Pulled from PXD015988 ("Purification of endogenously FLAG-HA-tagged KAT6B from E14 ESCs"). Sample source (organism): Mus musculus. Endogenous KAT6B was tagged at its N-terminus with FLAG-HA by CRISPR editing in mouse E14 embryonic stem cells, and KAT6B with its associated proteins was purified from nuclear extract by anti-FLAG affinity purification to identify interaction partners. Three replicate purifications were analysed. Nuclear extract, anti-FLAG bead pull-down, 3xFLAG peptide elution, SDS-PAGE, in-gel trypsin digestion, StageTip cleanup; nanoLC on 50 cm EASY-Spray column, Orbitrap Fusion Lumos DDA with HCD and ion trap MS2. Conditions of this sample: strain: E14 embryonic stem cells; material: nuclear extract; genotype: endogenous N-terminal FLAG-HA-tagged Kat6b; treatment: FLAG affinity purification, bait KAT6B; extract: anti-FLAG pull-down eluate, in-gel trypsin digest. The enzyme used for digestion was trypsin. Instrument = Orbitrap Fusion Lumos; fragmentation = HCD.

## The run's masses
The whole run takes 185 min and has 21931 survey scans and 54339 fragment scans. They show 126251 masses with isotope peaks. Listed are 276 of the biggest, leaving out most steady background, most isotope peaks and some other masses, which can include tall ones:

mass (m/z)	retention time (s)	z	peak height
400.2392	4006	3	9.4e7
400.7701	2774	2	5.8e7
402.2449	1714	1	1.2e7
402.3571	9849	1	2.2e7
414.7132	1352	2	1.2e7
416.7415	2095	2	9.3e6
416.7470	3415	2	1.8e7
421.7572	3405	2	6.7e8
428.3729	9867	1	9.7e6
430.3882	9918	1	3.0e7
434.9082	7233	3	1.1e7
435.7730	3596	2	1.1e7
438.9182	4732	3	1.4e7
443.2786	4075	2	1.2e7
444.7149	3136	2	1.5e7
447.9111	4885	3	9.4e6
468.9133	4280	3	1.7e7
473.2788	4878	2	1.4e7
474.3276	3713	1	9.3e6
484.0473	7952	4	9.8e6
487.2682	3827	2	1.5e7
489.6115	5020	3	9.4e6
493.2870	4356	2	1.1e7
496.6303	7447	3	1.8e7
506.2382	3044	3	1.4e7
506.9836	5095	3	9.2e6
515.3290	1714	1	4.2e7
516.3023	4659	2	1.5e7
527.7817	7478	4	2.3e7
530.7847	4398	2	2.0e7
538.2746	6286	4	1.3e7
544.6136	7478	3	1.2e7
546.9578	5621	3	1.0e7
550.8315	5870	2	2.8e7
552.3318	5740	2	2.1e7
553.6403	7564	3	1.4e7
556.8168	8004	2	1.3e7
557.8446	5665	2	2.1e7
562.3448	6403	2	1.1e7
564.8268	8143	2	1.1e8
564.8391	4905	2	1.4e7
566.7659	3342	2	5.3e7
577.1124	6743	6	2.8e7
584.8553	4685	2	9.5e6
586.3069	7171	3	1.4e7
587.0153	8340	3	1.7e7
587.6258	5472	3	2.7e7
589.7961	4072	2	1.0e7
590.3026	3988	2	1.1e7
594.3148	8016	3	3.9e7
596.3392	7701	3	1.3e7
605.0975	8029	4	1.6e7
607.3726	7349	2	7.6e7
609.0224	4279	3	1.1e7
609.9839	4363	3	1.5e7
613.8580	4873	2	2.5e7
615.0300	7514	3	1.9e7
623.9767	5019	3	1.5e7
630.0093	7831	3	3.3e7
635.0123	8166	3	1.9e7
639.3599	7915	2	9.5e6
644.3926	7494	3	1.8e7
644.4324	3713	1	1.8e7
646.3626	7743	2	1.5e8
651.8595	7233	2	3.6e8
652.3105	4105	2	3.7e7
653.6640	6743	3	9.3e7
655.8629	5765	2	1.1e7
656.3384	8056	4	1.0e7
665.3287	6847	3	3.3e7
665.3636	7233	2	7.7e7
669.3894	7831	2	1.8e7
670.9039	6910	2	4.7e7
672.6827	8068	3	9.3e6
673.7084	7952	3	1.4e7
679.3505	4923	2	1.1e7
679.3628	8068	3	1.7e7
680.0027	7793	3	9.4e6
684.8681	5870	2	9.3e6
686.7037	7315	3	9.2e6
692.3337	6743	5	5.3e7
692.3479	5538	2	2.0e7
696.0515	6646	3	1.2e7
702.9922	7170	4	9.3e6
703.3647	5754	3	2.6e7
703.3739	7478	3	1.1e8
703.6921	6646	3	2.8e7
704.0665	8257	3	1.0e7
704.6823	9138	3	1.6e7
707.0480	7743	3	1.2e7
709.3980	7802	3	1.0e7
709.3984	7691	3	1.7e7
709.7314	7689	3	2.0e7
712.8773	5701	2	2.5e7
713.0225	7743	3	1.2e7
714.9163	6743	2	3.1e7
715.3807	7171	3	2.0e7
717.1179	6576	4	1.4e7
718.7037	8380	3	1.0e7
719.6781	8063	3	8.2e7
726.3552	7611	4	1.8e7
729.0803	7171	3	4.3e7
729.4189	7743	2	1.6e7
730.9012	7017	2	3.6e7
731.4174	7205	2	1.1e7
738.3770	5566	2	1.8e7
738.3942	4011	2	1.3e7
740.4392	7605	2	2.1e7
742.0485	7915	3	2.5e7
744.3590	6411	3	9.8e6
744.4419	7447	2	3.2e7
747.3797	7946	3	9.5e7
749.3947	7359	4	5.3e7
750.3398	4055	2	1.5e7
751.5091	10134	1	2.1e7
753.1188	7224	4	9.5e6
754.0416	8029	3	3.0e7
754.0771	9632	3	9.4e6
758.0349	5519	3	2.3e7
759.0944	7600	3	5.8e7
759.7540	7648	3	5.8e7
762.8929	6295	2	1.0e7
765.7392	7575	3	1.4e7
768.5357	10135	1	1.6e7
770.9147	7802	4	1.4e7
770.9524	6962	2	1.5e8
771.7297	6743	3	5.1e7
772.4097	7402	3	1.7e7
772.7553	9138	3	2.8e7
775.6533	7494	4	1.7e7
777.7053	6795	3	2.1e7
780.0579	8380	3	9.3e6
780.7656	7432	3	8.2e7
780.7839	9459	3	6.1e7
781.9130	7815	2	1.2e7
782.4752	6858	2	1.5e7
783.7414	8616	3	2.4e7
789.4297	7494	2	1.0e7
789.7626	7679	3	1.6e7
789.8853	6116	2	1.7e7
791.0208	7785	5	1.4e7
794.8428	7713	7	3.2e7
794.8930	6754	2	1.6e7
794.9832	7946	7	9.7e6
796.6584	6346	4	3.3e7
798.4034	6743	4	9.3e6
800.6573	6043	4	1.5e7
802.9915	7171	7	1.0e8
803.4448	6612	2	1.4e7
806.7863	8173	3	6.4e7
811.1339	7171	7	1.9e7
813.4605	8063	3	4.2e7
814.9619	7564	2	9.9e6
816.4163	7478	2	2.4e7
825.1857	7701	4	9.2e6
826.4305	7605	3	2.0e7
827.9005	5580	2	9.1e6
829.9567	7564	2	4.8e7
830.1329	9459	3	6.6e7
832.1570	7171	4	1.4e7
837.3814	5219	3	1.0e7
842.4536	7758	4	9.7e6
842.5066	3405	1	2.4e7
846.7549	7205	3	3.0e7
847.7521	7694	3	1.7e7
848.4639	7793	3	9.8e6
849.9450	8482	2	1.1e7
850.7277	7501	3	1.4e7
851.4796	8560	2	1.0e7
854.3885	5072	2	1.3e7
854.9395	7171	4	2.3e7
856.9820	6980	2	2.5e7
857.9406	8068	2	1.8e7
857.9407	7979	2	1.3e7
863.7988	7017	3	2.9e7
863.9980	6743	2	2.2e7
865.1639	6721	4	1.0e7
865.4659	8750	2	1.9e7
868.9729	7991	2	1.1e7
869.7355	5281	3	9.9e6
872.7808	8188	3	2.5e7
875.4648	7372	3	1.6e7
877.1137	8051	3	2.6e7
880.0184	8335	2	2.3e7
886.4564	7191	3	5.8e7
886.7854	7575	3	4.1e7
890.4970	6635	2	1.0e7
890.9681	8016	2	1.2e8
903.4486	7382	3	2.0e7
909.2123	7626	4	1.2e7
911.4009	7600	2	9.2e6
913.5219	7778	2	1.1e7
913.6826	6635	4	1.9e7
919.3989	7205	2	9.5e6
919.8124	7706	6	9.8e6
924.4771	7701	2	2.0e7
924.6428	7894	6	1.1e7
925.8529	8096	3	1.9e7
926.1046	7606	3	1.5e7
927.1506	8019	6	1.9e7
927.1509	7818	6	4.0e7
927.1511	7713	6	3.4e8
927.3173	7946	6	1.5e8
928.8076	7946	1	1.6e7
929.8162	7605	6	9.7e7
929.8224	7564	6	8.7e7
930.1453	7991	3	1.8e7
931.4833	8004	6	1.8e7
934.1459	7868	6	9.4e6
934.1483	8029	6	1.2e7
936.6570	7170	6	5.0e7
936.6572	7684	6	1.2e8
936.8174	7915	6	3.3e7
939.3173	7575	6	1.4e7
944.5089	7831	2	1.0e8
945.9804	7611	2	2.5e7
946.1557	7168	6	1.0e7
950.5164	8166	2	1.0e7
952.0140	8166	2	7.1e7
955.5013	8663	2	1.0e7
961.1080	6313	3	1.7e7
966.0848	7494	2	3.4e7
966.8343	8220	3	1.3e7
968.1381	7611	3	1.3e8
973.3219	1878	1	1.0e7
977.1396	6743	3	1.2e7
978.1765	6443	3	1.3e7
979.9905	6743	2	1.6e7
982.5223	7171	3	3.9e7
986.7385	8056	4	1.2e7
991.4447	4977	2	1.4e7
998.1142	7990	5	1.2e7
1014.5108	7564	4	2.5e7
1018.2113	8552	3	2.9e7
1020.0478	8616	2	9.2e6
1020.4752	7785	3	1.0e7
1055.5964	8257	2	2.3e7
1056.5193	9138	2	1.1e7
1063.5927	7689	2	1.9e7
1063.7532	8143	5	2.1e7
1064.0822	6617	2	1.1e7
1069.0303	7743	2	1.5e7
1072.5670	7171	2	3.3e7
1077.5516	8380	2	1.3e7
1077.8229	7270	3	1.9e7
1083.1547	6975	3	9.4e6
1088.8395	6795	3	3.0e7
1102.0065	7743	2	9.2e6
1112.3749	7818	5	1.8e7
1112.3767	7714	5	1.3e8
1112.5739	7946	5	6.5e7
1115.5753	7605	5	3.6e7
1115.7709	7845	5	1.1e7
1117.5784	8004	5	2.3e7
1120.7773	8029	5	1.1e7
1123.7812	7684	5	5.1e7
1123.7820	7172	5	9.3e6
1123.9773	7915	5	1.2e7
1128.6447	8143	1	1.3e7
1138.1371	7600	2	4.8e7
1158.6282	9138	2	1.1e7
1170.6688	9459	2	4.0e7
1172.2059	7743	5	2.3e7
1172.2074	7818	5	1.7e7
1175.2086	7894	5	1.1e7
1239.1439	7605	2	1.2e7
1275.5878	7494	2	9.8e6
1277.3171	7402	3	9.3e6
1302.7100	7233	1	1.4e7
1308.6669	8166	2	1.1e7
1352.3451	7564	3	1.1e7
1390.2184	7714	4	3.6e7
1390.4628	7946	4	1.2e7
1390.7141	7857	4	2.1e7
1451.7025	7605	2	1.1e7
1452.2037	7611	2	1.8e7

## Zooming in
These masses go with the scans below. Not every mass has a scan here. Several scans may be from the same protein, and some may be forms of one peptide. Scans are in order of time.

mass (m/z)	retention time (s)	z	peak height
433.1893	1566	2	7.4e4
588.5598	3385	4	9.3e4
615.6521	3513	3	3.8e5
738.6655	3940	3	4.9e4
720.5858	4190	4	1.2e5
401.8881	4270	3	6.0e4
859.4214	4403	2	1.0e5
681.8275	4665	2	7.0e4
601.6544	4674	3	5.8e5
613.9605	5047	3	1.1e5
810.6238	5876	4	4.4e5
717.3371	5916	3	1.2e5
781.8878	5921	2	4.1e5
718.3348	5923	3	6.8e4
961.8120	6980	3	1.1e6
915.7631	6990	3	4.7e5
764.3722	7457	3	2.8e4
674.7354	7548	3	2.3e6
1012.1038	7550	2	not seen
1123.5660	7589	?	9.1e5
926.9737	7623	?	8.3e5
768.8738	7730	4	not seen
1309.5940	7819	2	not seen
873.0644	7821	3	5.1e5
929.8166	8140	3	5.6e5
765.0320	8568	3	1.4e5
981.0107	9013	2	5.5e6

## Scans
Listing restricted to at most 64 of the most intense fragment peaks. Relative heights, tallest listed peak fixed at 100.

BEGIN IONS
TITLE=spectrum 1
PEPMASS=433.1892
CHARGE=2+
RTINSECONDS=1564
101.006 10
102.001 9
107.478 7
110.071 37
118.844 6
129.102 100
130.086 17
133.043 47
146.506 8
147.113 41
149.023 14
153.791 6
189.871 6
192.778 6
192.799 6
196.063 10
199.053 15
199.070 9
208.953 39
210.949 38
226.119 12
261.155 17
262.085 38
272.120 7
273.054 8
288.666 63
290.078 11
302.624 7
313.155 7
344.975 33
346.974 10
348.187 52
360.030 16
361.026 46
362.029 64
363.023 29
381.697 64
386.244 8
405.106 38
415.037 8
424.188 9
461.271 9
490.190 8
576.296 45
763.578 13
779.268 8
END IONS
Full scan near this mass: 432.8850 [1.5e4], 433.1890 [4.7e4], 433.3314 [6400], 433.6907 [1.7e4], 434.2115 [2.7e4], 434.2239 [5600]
Call: C[Carbamidomethyl]EDISNK, 99%
What each peak is: 129.10: y1-H2O; 130.09: y1-NH3; 133.04: a1; 147.11: y1; 261.16: y2; 262.09: a2; 290.08: b2; 348.19: y3; 405.11: b3; 424.19: precursor-H2O²⁺; 461.27: y4; 576.30: y5

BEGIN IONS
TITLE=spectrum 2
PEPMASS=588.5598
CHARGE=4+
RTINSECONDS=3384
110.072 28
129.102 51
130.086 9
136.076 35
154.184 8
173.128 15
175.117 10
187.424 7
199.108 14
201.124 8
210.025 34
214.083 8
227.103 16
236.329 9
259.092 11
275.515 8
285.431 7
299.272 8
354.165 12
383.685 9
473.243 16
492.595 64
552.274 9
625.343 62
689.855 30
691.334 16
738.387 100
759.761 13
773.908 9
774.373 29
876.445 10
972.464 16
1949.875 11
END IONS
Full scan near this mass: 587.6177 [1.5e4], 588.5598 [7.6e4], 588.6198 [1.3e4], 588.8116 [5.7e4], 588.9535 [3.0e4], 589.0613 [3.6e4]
Call: SLTHPPATAPEAPRPQGGLPSNR, 90%
What each peak is: 110.07: imm. H; 173.13: a2; 175.12: y1; 199.11: internal-PE-CO; 201.12: b2; 227.10: internal-PE; 473.24: y4; 492.60: y14³⁺; 625.34: y12²⁺; 689.86: y13²⁺; 738.39: y14²⁺; 773.91: y15²⁺; 876.45: b9

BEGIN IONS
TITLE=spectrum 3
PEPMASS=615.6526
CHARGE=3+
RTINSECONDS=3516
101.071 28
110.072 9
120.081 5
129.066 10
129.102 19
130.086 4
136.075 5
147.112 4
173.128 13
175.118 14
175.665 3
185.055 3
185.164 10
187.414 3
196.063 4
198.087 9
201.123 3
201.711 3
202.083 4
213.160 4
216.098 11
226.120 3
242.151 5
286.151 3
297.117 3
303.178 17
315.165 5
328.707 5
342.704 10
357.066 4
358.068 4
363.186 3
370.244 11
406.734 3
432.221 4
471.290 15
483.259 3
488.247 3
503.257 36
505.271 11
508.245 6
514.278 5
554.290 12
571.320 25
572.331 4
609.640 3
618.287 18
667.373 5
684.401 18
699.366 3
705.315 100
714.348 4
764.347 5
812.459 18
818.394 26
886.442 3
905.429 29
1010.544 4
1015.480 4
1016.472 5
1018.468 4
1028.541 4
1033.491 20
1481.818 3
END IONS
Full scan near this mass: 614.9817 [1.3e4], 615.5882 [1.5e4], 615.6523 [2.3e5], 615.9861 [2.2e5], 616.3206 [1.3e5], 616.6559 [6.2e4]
Call: KQISNLQQSISDAEQR, 99%
What each peak is: 101.07: imm. Q; 120.08: b2-H2O²⁺; 173.13: internal-IS-CO; 175.12: y1; 198.09: internal-QS-H2O; 201.12: internal-IS; 202.08: internal-SN; 216.10: internal-QS; 242.15: internal-QI; 286.15: y2-NH3; 303.18: y2; 315.17: internal-ISN; 342.70: b6²⁺; 370.24: b3; 406.73: b7²⁺; 432.22: y3; 503.26: y4; 505.27: b9-H2O²⁺; 508.25: y9-H2O²⁺; 514.28: b9²⁺; 554.29: b5-NH3; 571.32: b5; 618.29: y5; 667.37: b6-NH3; 684.40: b6; 705.32: y6; 812.46: b7; 818.39: y7; 905.43: y8; 1015.48: y9-H2O; 1016.47: y9-NH3; 1033.49: y9

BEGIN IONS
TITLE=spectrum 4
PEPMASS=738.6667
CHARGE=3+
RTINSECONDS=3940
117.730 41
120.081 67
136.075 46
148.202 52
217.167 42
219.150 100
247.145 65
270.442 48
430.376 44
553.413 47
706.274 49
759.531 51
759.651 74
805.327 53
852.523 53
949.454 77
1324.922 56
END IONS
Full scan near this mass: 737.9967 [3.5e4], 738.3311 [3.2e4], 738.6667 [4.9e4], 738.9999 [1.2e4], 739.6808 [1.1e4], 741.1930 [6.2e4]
Call: VFAEDQDVQC[Carbamidomethyl]ASQSEVTNGK selected as M+2, 60%
What each peak is: 120.08: imm. F; 219.15: a2; 247.15: b2; 805.33: b7; 949.45: y9

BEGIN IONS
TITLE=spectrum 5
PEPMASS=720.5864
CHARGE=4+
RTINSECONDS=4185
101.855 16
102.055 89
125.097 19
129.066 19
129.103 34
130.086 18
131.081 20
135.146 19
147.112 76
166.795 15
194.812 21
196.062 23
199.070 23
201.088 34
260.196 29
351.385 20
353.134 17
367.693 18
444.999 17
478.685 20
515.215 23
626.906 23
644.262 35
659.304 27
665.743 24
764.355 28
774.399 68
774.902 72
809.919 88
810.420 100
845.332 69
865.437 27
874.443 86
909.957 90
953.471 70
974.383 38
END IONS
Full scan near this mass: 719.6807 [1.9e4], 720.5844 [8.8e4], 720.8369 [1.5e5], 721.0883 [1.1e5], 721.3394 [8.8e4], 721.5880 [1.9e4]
Call: GDRGEESNESAEASSNWEKQESIVLK, 90%
What each peak is: 102.06: imm. E; 129.10: y1-H2O; 130.09: y1-NH3; 147.11: y1; 201.09: internal-AE; 260.20: y2; 478.69: b9-H2O²⁺; 515.22: b5; 644.26: b6; 774.40: y13²⁺; 774.90: y13²⁺ M+1; 809.92: y14²⁺; 810.42: y14²⁺ M+1; 845.33: b8; 865.44: y15-H2O²⁺; 874.44: y15²⁺; 909.96: y16²⁺; 953.47: y17²⁺; 974.38: b9

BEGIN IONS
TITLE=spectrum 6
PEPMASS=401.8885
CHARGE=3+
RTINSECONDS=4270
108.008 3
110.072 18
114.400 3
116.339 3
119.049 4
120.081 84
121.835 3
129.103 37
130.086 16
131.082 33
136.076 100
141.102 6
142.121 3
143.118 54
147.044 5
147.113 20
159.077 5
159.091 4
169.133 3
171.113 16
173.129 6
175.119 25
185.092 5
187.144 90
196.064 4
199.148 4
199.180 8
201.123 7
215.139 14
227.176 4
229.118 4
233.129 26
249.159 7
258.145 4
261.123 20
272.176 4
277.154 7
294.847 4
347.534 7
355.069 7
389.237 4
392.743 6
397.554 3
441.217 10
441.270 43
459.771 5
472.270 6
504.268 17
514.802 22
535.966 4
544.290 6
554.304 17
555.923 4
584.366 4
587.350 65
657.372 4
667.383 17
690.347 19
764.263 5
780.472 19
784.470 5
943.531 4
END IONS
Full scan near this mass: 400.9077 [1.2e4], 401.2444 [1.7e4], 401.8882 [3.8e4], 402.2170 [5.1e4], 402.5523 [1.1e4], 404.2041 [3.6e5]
Call: YPYLLLHER, 99%
What each peak is: 110.07: imm. H; 136.08: imm. Y; 175.12: y1; 233.13: a2; 261.12: b2; 347.53: y8³⁺; 441.22: y3; 472.27: y7²⁺; 554.30: y4; 667.38: y5; 780.47: y6; 943.53: y7

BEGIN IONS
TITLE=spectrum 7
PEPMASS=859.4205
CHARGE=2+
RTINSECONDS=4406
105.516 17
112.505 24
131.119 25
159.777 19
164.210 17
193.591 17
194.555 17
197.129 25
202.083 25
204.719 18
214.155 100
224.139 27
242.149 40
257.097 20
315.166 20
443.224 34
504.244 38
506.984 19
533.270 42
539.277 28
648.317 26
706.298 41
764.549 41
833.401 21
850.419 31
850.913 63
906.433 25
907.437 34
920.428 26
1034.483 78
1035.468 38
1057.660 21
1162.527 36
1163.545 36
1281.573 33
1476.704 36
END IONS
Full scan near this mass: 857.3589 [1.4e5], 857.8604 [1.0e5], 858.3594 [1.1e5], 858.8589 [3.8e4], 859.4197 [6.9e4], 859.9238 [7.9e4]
Call: QISNLQQSISDAEQ[Deamidated]R, 95%
What each peak is: 202.08: internal-SN; 214.16: a2; 224.14: b2-H2O; 242.15: b2; 315.17: internal-ISN; 443.22: b4; 504.24: y4; 539.28: b5-NH3; 706.30: y6; 850.42: precursor-H2O²⁺; 850.91: precursor-NH3²⁺; 906.43: y8; 1034.48: y9; 1162.53: y10; 1476.70: y13

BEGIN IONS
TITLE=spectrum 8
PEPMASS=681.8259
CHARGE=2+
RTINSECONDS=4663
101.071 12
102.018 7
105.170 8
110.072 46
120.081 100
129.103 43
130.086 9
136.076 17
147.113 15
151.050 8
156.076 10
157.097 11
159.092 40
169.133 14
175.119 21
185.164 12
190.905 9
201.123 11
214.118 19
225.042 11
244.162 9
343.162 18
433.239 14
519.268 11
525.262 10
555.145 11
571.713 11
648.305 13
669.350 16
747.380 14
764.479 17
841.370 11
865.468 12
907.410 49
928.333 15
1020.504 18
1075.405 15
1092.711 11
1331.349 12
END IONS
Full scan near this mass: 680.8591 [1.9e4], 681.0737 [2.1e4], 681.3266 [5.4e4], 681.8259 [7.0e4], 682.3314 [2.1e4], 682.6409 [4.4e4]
Call: VNELC[Carbamidomethyl]VEALC[Carbamidomethyl]R, 99%
What each peak is: 175.12: y1; 214.12: b2; 343.16: b3; 519.27: y4; 648.31: y5; 747.38: y6; 907.41: y7; 1020.50: y8

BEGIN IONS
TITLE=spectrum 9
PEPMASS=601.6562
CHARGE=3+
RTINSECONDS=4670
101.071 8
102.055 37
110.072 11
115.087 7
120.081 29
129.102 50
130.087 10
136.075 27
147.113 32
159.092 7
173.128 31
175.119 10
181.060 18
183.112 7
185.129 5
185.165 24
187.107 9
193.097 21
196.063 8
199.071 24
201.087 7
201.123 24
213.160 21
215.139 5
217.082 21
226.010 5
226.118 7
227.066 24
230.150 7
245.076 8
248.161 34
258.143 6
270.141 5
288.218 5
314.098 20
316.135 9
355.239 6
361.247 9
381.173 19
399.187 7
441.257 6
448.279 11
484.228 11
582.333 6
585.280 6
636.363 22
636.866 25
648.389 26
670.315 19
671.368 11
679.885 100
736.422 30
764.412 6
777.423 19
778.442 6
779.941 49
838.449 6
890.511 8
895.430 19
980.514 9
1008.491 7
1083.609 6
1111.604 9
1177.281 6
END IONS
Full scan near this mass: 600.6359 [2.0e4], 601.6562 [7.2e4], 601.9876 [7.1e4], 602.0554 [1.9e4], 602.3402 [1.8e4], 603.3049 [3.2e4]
Call: EDSLSRPQLESLSITK, 99%
What each peak is: 101.07: imm. Q; 102.06: a1; 129.10: y1-H2O; 130.09: y1-NH3; 147.11: y1; 173.13: internal-SL-CO; 183.11: internal-SL-H2O; 201.12: internal-SL; 215.14: internal-IT; 217.08: a2; 226.12: internal-PQ; 227.07: b2-H2O; 230.15: y2-H2O; 245.08: b2; 248.16: y2; 314.10: b3-H2O; 361.25: y3; 448.28: y4; 636.36: y11²⁺; 636.87: y11²⁺ M+1; 648.39: y6; 670.32: b6-H2O; 671.37: y12-NH3²⁺; 679.89: y12²⁺; 736.42: y13²⁺; 777.42: y7; 779.94: y14²⁺; 890.51: y8; 895.43: b8-H2O

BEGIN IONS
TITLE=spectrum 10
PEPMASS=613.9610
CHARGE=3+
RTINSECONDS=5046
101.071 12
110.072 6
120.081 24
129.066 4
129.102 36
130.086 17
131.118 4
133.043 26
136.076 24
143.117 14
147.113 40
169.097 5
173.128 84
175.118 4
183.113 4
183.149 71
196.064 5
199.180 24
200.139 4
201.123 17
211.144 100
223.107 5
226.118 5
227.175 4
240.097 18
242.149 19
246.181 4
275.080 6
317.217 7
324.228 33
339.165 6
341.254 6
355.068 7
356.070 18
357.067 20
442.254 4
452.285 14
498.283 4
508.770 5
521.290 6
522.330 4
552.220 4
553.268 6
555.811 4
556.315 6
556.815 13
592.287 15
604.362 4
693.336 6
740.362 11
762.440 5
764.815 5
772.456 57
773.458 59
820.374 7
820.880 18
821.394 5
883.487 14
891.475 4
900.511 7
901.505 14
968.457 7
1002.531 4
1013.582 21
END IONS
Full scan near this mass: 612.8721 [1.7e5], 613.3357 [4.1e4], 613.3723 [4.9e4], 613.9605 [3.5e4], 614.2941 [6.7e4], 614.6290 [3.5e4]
Call: SLC[Carbamidomethyl]NIFHFQTPSSSSK, 99%
What each peak is: 101.07: imm. Q; 110.07: imm. H; 120.08: imm. F; 129.10: y1-H2O; 130.09: y1-NH3; 133.04: imm. C(cam); 147.11: y1; 173.13: a2; 183.11: b2-H2O; 201.12: b2; 553.27: y10²⁺; 592.29: y6; 693.34: y7; 740.36: y13²⁺; 820.37: y14²⁺; 821.39: y8; 968.46: y9

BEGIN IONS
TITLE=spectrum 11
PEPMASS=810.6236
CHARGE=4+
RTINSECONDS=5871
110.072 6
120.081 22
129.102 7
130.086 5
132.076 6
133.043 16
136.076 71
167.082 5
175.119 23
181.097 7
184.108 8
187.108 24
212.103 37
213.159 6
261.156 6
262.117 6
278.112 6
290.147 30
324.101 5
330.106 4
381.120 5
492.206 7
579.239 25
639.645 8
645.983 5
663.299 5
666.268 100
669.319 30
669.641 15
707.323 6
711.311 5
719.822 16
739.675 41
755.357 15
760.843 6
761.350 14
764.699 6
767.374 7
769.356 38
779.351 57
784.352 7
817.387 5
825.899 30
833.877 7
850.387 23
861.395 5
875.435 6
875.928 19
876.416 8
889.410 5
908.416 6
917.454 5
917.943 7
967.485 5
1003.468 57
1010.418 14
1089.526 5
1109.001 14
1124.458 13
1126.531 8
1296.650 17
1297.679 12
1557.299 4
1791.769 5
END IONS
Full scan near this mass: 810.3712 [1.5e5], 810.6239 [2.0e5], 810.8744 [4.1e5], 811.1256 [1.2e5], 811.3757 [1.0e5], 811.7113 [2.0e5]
Call: FNIHNKYEDYNVIVTTYNC[Carbamidomethyl]AISSSDDR selected as M+1, 99%
What each peak is: 110.07: imm. H; 120.08: imm. F; 133.04: imm. C(cam); 136.08: imm. Y; 175.12: y1; 213.16: internal-VI; 262.12: b2; 278.11: internal-YN; 290.15: y2; 492.21: y4; 579.24: y5; 666.27: y6; 711.31: b11-NH3²⁺; 719.82: b11²⁺; 760.84: b12-NH3²⁺; 761.35: y7-H2O; 769.36: b12²⁺; 779.35: y7; 817.39: b13-NH3²⁺; 825.90: b13²⁺; 850.39: y8; 875.44: b14²⁺; 917.45: b7; 1010.42: y9; 1124.46: y10

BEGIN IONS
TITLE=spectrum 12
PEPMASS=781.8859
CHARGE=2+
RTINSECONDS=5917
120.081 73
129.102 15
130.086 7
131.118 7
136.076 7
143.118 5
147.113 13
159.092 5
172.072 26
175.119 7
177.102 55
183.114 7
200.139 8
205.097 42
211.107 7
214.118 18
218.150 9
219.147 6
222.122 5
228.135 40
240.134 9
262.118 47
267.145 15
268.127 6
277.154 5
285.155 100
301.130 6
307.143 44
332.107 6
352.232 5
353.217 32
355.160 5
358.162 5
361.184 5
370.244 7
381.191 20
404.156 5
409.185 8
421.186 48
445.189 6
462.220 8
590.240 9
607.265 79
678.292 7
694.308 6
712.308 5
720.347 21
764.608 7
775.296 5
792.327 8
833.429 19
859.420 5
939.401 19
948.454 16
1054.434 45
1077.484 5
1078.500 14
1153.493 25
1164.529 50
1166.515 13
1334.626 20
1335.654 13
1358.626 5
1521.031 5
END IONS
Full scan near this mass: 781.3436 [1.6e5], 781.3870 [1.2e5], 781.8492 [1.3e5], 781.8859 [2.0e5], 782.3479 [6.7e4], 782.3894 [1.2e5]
Call: INGLSEDLIWNC[Carbamidomethyl]K selected as M+1, 99%
What each peak is: 129.10: y1-H2O; 130.09: y1-NH3; 147.11: y1; 159.09: imm. W; 172.07: internal-NG; 200.14: a2; 211.11: b2-NH3; 228.14: b2; 267.15: b3-H2O; 268.13: b3-NH3; 285.16: b3; 301.13: internal-WN; 307.14: y2; 332.11: internal-SED; 358.16: internal-EDL; 404.16: y3-NH3; 421.19: y3; 445.19: internal-LSED; 590.24: y4-NH3; 607.27: y4; 712.31: b7-NH3; 720.35: y5; 833.43: y6; 948.45: y7; 1077.48: y8; 1164.53: y9; 1334.63: y11

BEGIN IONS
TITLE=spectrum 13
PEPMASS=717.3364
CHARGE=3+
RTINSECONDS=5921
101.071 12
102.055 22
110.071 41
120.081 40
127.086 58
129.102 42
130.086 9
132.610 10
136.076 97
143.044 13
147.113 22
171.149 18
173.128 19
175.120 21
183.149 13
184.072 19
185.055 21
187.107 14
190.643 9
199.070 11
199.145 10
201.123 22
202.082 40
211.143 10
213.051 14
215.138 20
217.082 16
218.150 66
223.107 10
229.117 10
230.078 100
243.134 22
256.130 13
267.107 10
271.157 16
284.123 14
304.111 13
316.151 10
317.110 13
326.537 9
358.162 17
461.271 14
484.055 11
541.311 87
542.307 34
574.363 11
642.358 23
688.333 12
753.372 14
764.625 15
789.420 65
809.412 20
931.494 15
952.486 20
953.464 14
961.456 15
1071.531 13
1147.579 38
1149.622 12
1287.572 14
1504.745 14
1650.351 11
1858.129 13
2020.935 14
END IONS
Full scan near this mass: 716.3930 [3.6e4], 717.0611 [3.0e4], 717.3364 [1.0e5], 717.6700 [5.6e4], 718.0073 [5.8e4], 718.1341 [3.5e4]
Call: NDSSELEDLSELEDLKDAK, 99%
What each peak is: 102.06: imm. E; 129.10: y1-H2O; 130.09: y1-NH3; 147.11: y1; 201.12: y2-NH3; 202.08: a2; 213.05: b2-NH3; 218.15: y2; 230.08: b2; 316.15: y3-NH3; 317.11: b3; 358.16: internal-LED; 461.27: y4; 574.36: y5; 809.41: y14²⁺; 931.49: y8; 1147.58: y10; 1504.75: y13

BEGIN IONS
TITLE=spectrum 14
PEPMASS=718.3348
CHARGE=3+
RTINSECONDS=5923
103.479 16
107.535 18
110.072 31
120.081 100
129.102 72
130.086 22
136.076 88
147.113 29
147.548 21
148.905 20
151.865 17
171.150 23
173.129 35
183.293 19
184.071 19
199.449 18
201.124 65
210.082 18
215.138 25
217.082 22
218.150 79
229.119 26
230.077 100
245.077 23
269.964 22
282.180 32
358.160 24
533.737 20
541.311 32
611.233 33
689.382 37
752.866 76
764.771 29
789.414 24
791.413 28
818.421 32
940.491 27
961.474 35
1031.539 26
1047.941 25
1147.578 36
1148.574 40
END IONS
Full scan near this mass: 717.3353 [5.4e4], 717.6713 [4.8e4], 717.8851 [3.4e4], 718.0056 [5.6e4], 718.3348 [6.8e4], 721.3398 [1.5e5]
Call: NDSSELEDLSELEDLKDAK selected as M+3, 85% or N[Deamidated]DSSELEDLSELEDLKDAK selected as M+2, 5%
The 1 Da shift has two readings: isotope or deamidation.
What each peak is under the best match: 129.10: y1-H2O; 130.09: y1-NH3; 147.11: y1; 201.12: y2-NH3; 218.15: y2; 230.08: b2; 358.16: internal-LED; 689.38: y6; 752.87: y13²⁺; 818.42: y7; 1147.58: y10; 1148.57: y10 M+1

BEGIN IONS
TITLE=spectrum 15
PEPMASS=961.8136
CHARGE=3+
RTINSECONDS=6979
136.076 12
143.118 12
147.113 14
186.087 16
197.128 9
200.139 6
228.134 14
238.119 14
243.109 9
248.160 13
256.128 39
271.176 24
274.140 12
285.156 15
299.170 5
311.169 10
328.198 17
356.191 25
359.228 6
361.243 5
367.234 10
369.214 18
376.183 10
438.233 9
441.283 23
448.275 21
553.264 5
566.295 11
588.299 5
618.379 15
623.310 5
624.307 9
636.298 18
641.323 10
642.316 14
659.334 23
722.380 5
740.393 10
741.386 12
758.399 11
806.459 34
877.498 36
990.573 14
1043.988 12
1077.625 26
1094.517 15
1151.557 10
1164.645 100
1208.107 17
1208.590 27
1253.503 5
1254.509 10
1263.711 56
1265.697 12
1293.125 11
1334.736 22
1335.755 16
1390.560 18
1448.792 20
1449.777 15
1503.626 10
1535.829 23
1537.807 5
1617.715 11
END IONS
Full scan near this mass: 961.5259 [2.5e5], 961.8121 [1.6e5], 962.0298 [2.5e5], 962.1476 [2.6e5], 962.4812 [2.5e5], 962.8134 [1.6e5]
Call: AGGLGINLTSANVVILHDIDC[Carbamidomethyl]NPYNDK, 90%
What each peak is: 136.08: imm. Y; 147.11: y1; 186.09: b3; 271.18: a4; 299.17: b4; 328.20: a5; 356.19: b5; 376.18: y3; 566.30: b7-NH3; 636.30: y5; 1043.99: y18²⁺; 1094.52: y19²⁺; 1208.11: y21²⁺; 1253.50: y10; 1293.13: y23²⁺; 1390.56: y11; 1503.63: y12
Probable co-eluting peptide: ATTLSNAVSSLASTGLSLTK, charge 2, m/z 961.53; its peaks: 248.16: y2; 274.14: b3; 361.24: y3; 448.28: y4; 588.30: b6; 618.38: y6; 659.33: b7; 758.40: b8; 806.46: y8; 877.50: y9; 990.57: y10; 1164.65: y12; 1263.71: y13; 1448.79: y15; 1535.83: y16

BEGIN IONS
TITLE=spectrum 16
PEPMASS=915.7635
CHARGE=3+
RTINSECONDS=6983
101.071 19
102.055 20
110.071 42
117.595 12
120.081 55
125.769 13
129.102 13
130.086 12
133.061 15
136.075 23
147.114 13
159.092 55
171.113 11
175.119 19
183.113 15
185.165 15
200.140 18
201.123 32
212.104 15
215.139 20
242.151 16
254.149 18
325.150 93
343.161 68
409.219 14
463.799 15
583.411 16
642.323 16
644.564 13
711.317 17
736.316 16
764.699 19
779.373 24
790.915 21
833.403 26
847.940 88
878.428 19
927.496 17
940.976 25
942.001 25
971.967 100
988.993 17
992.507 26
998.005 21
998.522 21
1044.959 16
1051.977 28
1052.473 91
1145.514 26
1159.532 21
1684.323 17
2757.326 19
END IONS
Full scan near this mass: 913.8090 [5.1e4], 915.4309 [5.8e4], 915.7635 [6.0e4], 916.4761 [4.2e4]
Call: EVNLWC[Carbamidomethyl]PSLNVLC[Carbamidomethyl]YYGSQEERK selected as M+1, 85%
What each peak is: 101.07: imm. Q; 102.06: a1; 129.10: y1-H2O; 130.09: y1-NH3; 136.08: imm. Y; 147.11: y1; 159.09: imm. W; 201.12: a2; 325.15: b3-H2O; 343.16: b3; 642.32: b5; 833.40: y7; 971.97: y16²⁺; 1051.98: y17²⁺; 1052.47: y17²⁺ M+1; 1159.53: y9

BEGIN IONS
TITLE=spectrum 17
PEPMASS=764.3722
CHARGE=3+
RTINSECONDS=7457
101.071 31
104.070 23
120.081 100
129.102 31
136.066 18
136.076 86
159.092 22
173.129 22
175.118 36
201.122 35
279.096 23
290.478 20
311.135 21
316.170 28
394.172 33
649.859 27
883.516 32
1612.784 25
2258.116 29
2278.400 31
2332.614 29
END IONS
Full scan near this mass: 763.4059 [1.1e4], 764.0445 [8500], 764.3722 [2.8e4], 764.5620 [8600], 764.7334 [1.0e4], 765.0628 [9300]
Call: no confident match

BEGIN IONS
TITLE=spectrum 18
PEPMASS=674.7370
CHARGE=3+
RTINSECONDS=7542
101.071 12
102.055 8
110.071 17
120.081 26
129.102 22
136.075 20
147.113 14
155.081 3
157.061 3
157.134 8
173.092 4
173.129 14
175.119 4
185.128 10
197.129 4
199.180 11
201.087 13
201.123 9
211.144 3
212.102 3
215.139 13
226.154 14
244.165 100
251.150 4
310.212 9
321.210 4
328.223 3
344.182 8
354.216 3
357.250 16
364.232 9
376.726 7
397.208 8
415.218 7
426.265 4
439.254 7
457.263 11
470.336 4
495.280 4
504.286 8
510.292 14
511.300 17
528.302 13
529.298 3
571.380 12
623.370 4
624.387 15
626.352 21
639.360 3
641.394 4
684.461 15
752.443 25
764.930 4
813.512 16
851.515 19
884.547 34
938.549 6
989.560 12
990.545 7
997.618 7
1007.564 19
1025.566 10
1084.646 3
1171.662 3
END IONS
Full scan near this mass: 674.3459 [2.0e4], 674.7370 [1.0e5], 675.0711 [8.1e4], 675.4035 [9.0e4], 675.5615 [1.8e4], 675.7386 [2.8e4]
Call: ILHFLQVSSIAELTLIPK, 99%
What each peak is: 101.07: imm. Q; 102.06: imm. E; 110.07: imm. H; 120.08: imm. F; 129.10: y1-H2O; 147.11: y1; 157.13: internal-IA-CO; 173.09: internal-AE-CO; 173.13: internal-SI-CO; 185.13: internal-IA; 197.13: internal-LT-H2O; 199.18: a2; 201.09: internal-AE; 201.12: internal-SI; 211.14: internal-IP; 215.14: internal-LT; 226.15: y2-H2O; 244.17: y2; 251.15: internal-LH; 310.21: internal-LTL-H2O; 328.22: internal-LTL; 344.18: internal-ELT; 357.25: y3; 364.23: b3; 376.73: b6²⁺; 415.22: internal-AELT; 426.27: b7²⁺; 457.26: internal-ELTL; 470.34: y4; 504.29: b9-H2O²⁺; 511.30: b4; 571.38: y5; 624.39: b5; 684.46: y6; 752.44: b6; 813.51: y7; 851.52: b7; 884.55: y8; 938.55: b8; 997.62: y9; 1007.56: b9-H2O; 1025.57: b9; 1084.65: y10

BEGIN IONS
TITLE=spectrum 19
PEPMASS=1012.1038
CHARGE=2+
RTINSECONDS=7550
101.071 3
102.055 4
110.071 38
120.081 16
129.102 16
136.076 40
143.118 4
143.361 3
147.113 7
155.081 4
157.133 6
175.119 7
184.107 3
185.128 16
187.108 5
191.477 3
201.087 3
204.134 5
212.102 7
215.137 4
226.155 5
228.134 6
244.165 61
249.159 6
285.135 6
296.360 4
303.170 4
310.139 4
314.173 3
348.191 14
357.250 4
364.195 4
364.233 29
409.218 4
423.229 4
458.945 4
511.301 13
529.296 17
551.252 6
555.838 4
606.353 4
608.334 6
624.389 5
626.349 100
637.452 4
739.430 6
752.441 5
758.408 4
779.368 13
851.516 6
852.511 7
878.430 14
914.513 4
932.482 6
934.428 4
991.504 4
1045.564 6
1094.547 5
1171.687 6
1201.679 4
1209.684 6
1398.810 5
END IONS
Call: ILHFLQVSSIAELTLIPK selected as M+1, 99%
What each peak is: 101.07: imm. Q; 102.06: imm. E; 110.07: imm. H; 120.08: imm. F; 129.10: y1-H2O; 147.11: y1; 226.16: y2-H2O; 244.17: y2; 314.17: internal-IAE; 357.25: y3; 364.23: b3; 511.30: b4; 624.39: b5; 752.44: b6; 851.52: b7; 1171.69: y11; 1209.68: b11; 1398.81: y13

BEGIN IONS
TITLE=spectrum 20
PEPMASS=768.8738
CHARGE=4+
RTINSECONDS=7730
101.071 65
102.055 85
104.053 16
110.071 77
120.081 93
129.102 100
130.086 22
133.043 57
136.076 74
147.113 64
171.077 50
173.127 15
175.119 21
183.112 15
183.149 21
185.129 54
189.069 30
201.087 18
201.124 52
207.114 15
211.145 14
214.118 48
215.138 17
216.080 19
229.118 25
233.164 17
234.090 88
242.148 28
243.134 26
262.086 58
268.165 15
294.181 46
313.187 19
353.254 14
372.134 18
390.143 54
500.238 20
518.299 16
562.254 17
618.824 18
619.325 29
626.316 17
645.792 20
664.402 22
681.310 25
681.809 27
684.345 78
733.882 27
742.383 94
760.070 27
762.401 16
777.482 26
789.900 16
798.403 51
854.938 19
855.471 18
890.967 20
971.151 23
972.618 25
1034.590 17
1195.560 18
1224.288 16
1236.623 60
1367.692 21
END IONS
Call: C[Carbamidomethyl]TQALYHSSIEALEVMSDQELKELFK selected as M+3, 90%
What each peak is: 101.07: imm. Q; 102.06: imm. E; 104.05: imm. M; 110.07: imm. H; 120.08: imm. F; 129.10: y1-H2O; 130.09: y1-NH3; 133.04: a1; 136.08: imm. Y; 147.11: y1; 173.13: internal-SI-CO; 183.11: internal-SI-H2O; 185.13: internal-AL; 201.09: internal-EA; 201.12: internal-SI; 215.14: internal-IE-CO; 229.12: internal-EV; 234.09: a2; 243.13: internal-IE; 262.09: b2; 294.18: y2; 313.19: internal-QAL; 372.13: b3-H2O; 390.14: b3; 518.30: y4-H2O; 618.82: y10²⁺; 619.33: y10²⁺ M+1; 645.79: b11²⁺; 664.40: y5; 681.31: b12²⁺; 681.81: b12²⁺ M+1; 684.35: y11²⁺; 733.88: y12²⁺; 777.48: y6; 798.40: y13²⁺; 854.94: y14²⁺; 1034.59: y8; 1367.69: y11

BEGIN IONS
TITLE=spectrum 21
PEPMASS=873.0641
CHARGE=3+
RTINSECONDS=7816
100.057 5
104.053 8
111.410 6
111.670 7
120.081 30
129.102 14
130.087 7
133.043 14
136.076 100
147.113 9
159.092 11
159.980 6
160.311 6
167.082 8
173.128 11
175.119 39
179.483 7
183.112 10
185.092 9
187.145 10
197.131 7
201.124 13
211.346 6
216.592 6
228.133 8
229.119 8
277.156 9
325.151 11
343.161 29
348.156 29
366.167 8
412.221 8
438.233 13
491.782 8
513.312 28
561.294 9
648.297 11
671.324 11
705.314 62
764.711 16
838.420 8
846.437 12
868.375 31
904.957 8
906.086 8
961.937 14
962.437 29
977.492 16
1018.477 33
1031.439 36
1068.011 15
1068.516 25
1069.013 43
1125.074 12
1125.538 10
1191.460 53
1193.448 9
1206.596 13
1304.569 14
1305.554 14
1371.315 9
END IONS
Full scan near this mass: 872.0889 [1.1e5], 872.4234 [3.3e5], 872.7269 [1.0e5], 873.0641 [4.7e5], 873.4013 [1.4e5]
Call: EVNLWC[Carbamidomethyl]PSLNVLC[Carbamidomethyl]YYGSQEER selected as M+1, 80% or EVNLWC[Carbamidomethyl]PSLN[Deamidated]VLC[Carbamidomethyl]YYGSQEER, 10%
The 1 Da shift has two readings: isotope or deamidation.
What each peak is under the best match: 133.04: imm. C(cam); 136.08: imm. Y; 159.09: imm. W; 167.08: internal-PS-H2O; 175.12: y1; 185.09: internal-PS; 201.12: a2; 228.13: internal-NL; 229.12: b2; 325.15: b3-H2O; 343.16: b3; 412.22: internal-PSLN; 438.23: b4-H2O; 648.30: y5; 705.31: y6; 868.38: y7; 1031.44: y8; 1191.46: y9; 1304.57: y10

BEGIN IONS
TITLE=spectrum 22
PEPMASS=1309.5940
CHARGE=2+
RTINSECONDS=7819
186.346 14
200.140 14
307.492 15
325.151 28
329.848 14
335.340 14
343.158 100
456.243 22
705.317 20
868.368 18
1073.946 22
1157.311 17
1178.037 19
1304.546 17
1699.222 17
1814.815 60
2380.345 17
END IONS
Call: EVNLWC[Carbamidomethyl]PSLNVLC[Carbamidomethyl]YYGSQEER selected as M+2, 90%
What each peak is: 325.15: b3-H2O; 343.16: b3; 456.24: b4; 705.32: y6; 868.37: y7; 1304.55: y10; 1814.82: y15

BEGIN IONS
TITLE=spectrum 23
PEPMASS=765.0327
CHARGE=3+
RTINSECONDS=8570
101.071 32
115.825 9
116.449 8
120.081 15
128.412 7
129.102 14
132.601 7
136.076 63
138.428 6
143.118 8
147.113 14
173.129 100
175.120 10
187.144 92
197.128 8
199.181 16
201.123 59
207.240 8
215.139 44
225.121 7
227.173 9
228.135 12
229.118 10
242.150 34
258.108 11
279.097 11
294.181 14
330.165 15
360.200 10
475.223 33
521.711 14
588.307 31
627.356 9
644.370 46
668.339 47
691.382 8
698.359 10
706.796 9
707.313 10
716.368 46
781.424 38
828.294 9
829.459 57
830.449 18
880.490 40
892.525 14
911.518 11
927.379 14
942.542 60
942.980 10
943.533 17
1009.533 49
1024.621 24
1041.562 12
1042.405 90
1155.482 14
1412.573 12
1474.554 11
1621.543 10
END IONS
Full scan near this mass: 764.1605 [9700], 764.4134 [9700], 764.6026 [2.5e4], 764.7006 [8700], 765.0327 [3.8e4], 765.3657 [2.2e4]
Call: VDRDDYYDLQEVLTC[Carbamidomethyl]LFK selected as M+1, 99%
What each peak is: 101.07: imm. Q; 120.08: imm. F; 129.10: y1-H2O; 136.08: imm. Y; 147.11: y1; 294.18: y2; 521.71: b8²⁺; 668.34: y5; 706.80: b11²⁺; 781.42: y6; 880.49: y7; 927.38: b7; 1009.53: y8; 1042.41: b8; 1155.48: b9; 1412.57: b11

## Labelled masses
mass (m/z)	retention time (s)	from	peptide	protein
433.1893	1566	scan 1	C[Carbamidomethyl]EDISNK	Smarcad1
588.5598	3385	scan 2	SLTHPPATAPEAPRPQGGLPSNR	Setx
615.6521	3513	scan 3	KQISNLQQSISDAEQR	KRT1 of Homo sapiens (or a close relative), a contaminant
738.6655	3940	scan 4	VFAEDQDVQC[Carbamidomethyl]ASQSEVTNGK selected as M+2 (uncertain)	Smarcad1, if the peptide is right
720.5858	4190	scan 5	GDRGEESNESAEASSNWEKQESIVLK	Smarcad1
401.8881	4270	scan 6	YPYLLLHER	Setx
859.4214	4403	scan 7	QISNLQQSISDAEQ[Deamidated]R	KRT1 of Homo sapiens (or a close relative), a contaminant
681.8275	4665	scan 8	VNELC[Carbamidomethyl]VEALC[Carbamidomethyl]R	Setx
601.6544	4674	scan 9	EDSLSRPQLESLSITK	Setx
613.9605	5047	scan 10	SLC[Carbamidomethyl]NIFHFQTPSSSSK	Setx
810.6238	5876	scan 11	FNIHNKYEDYNVIVTTYNC[Carbamidomethyl]AISSSDDR selected as M+1	Smarcad1
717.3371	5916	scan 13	NDSSELEDLSELEDLKDAK	Smarcad1
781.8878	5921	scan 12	INGLSEDLIWNC[Carbamidomethyl]K selected as M+1	Smarcad1
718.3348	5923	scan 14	NDSSELEDLSELEDLKDAK selected as M+3	Smarcad1
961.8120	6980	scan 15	AGGLGINLTSANVVILHDIDC[Carbamidomethyl]NPYNDK	Smarcad1
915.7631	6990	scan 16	EVNLWC[Carbamidomethyl]PSLNVLC[Carbamidomethyl]YYGSQEERK selected as M+1	Smarcad1
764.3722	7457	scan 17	unknown	-
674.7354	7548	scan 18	ILHFLQVSSIAELTLIPK	Smarcad1
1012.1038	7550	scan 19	ILHFLQVSSIAELTLIPK selected as M+1	Smarcad1
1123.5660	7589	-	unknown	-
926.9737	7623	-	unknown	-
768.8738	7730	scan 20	C[Carbamidomethyl]TQALYHSSIEALEVMSDQELKELFK selected as M+3	Yars2
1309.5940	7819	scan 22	EVNLWC[Carbamidomethyl]PSLNVLC[Carbamidomethyl]YYGSQEER selected as M+2	Smarcad1
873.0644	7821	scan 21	EVNLWC[Carbamidomethyl]PSLNVLC[Carbamidomethyl]YYGSQEER selected as M+1 (uncertain)	Smarcad1
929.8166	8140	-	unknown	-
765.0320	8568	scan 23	VDRDDYYDLQEVLTC[Carbamidomethyl]LFK selected as M+1	Setx
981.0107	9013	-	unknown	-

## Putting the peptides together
- Scans 1, 5, 11, 12, 13, 14, 15, 16, 18, 19, 21 and 22: 9 peptides of SWI/SNF-related matrix-associated actin-dependent regulator of chromatin subfamily A containing DEAD/H box 1 (Smarcad1, Q04692). These scans cover residues 142-160, 229-254, 384-401, 429-441, 457-463, 558-579, 583-609 and 926-952 of its 1021 residues. Scan 4 may belong here too.
- Scans 2, 6, 8, 9, 10 and 23: 6 peptides of Probable helicase senataxin (Setx, A2AKX3). These scans cover residues 120-139, 181-198, 1513-1528, 1635-1650 and 2448-2470 of its 2646 residues.
- Scans 3 and 7: 2 peptides of Keratin, type II cytoskeletal 1 (KRT1, P04264, Homo sapiens), a common contaminant. These scans cover residues 417-432 of its 644 residues.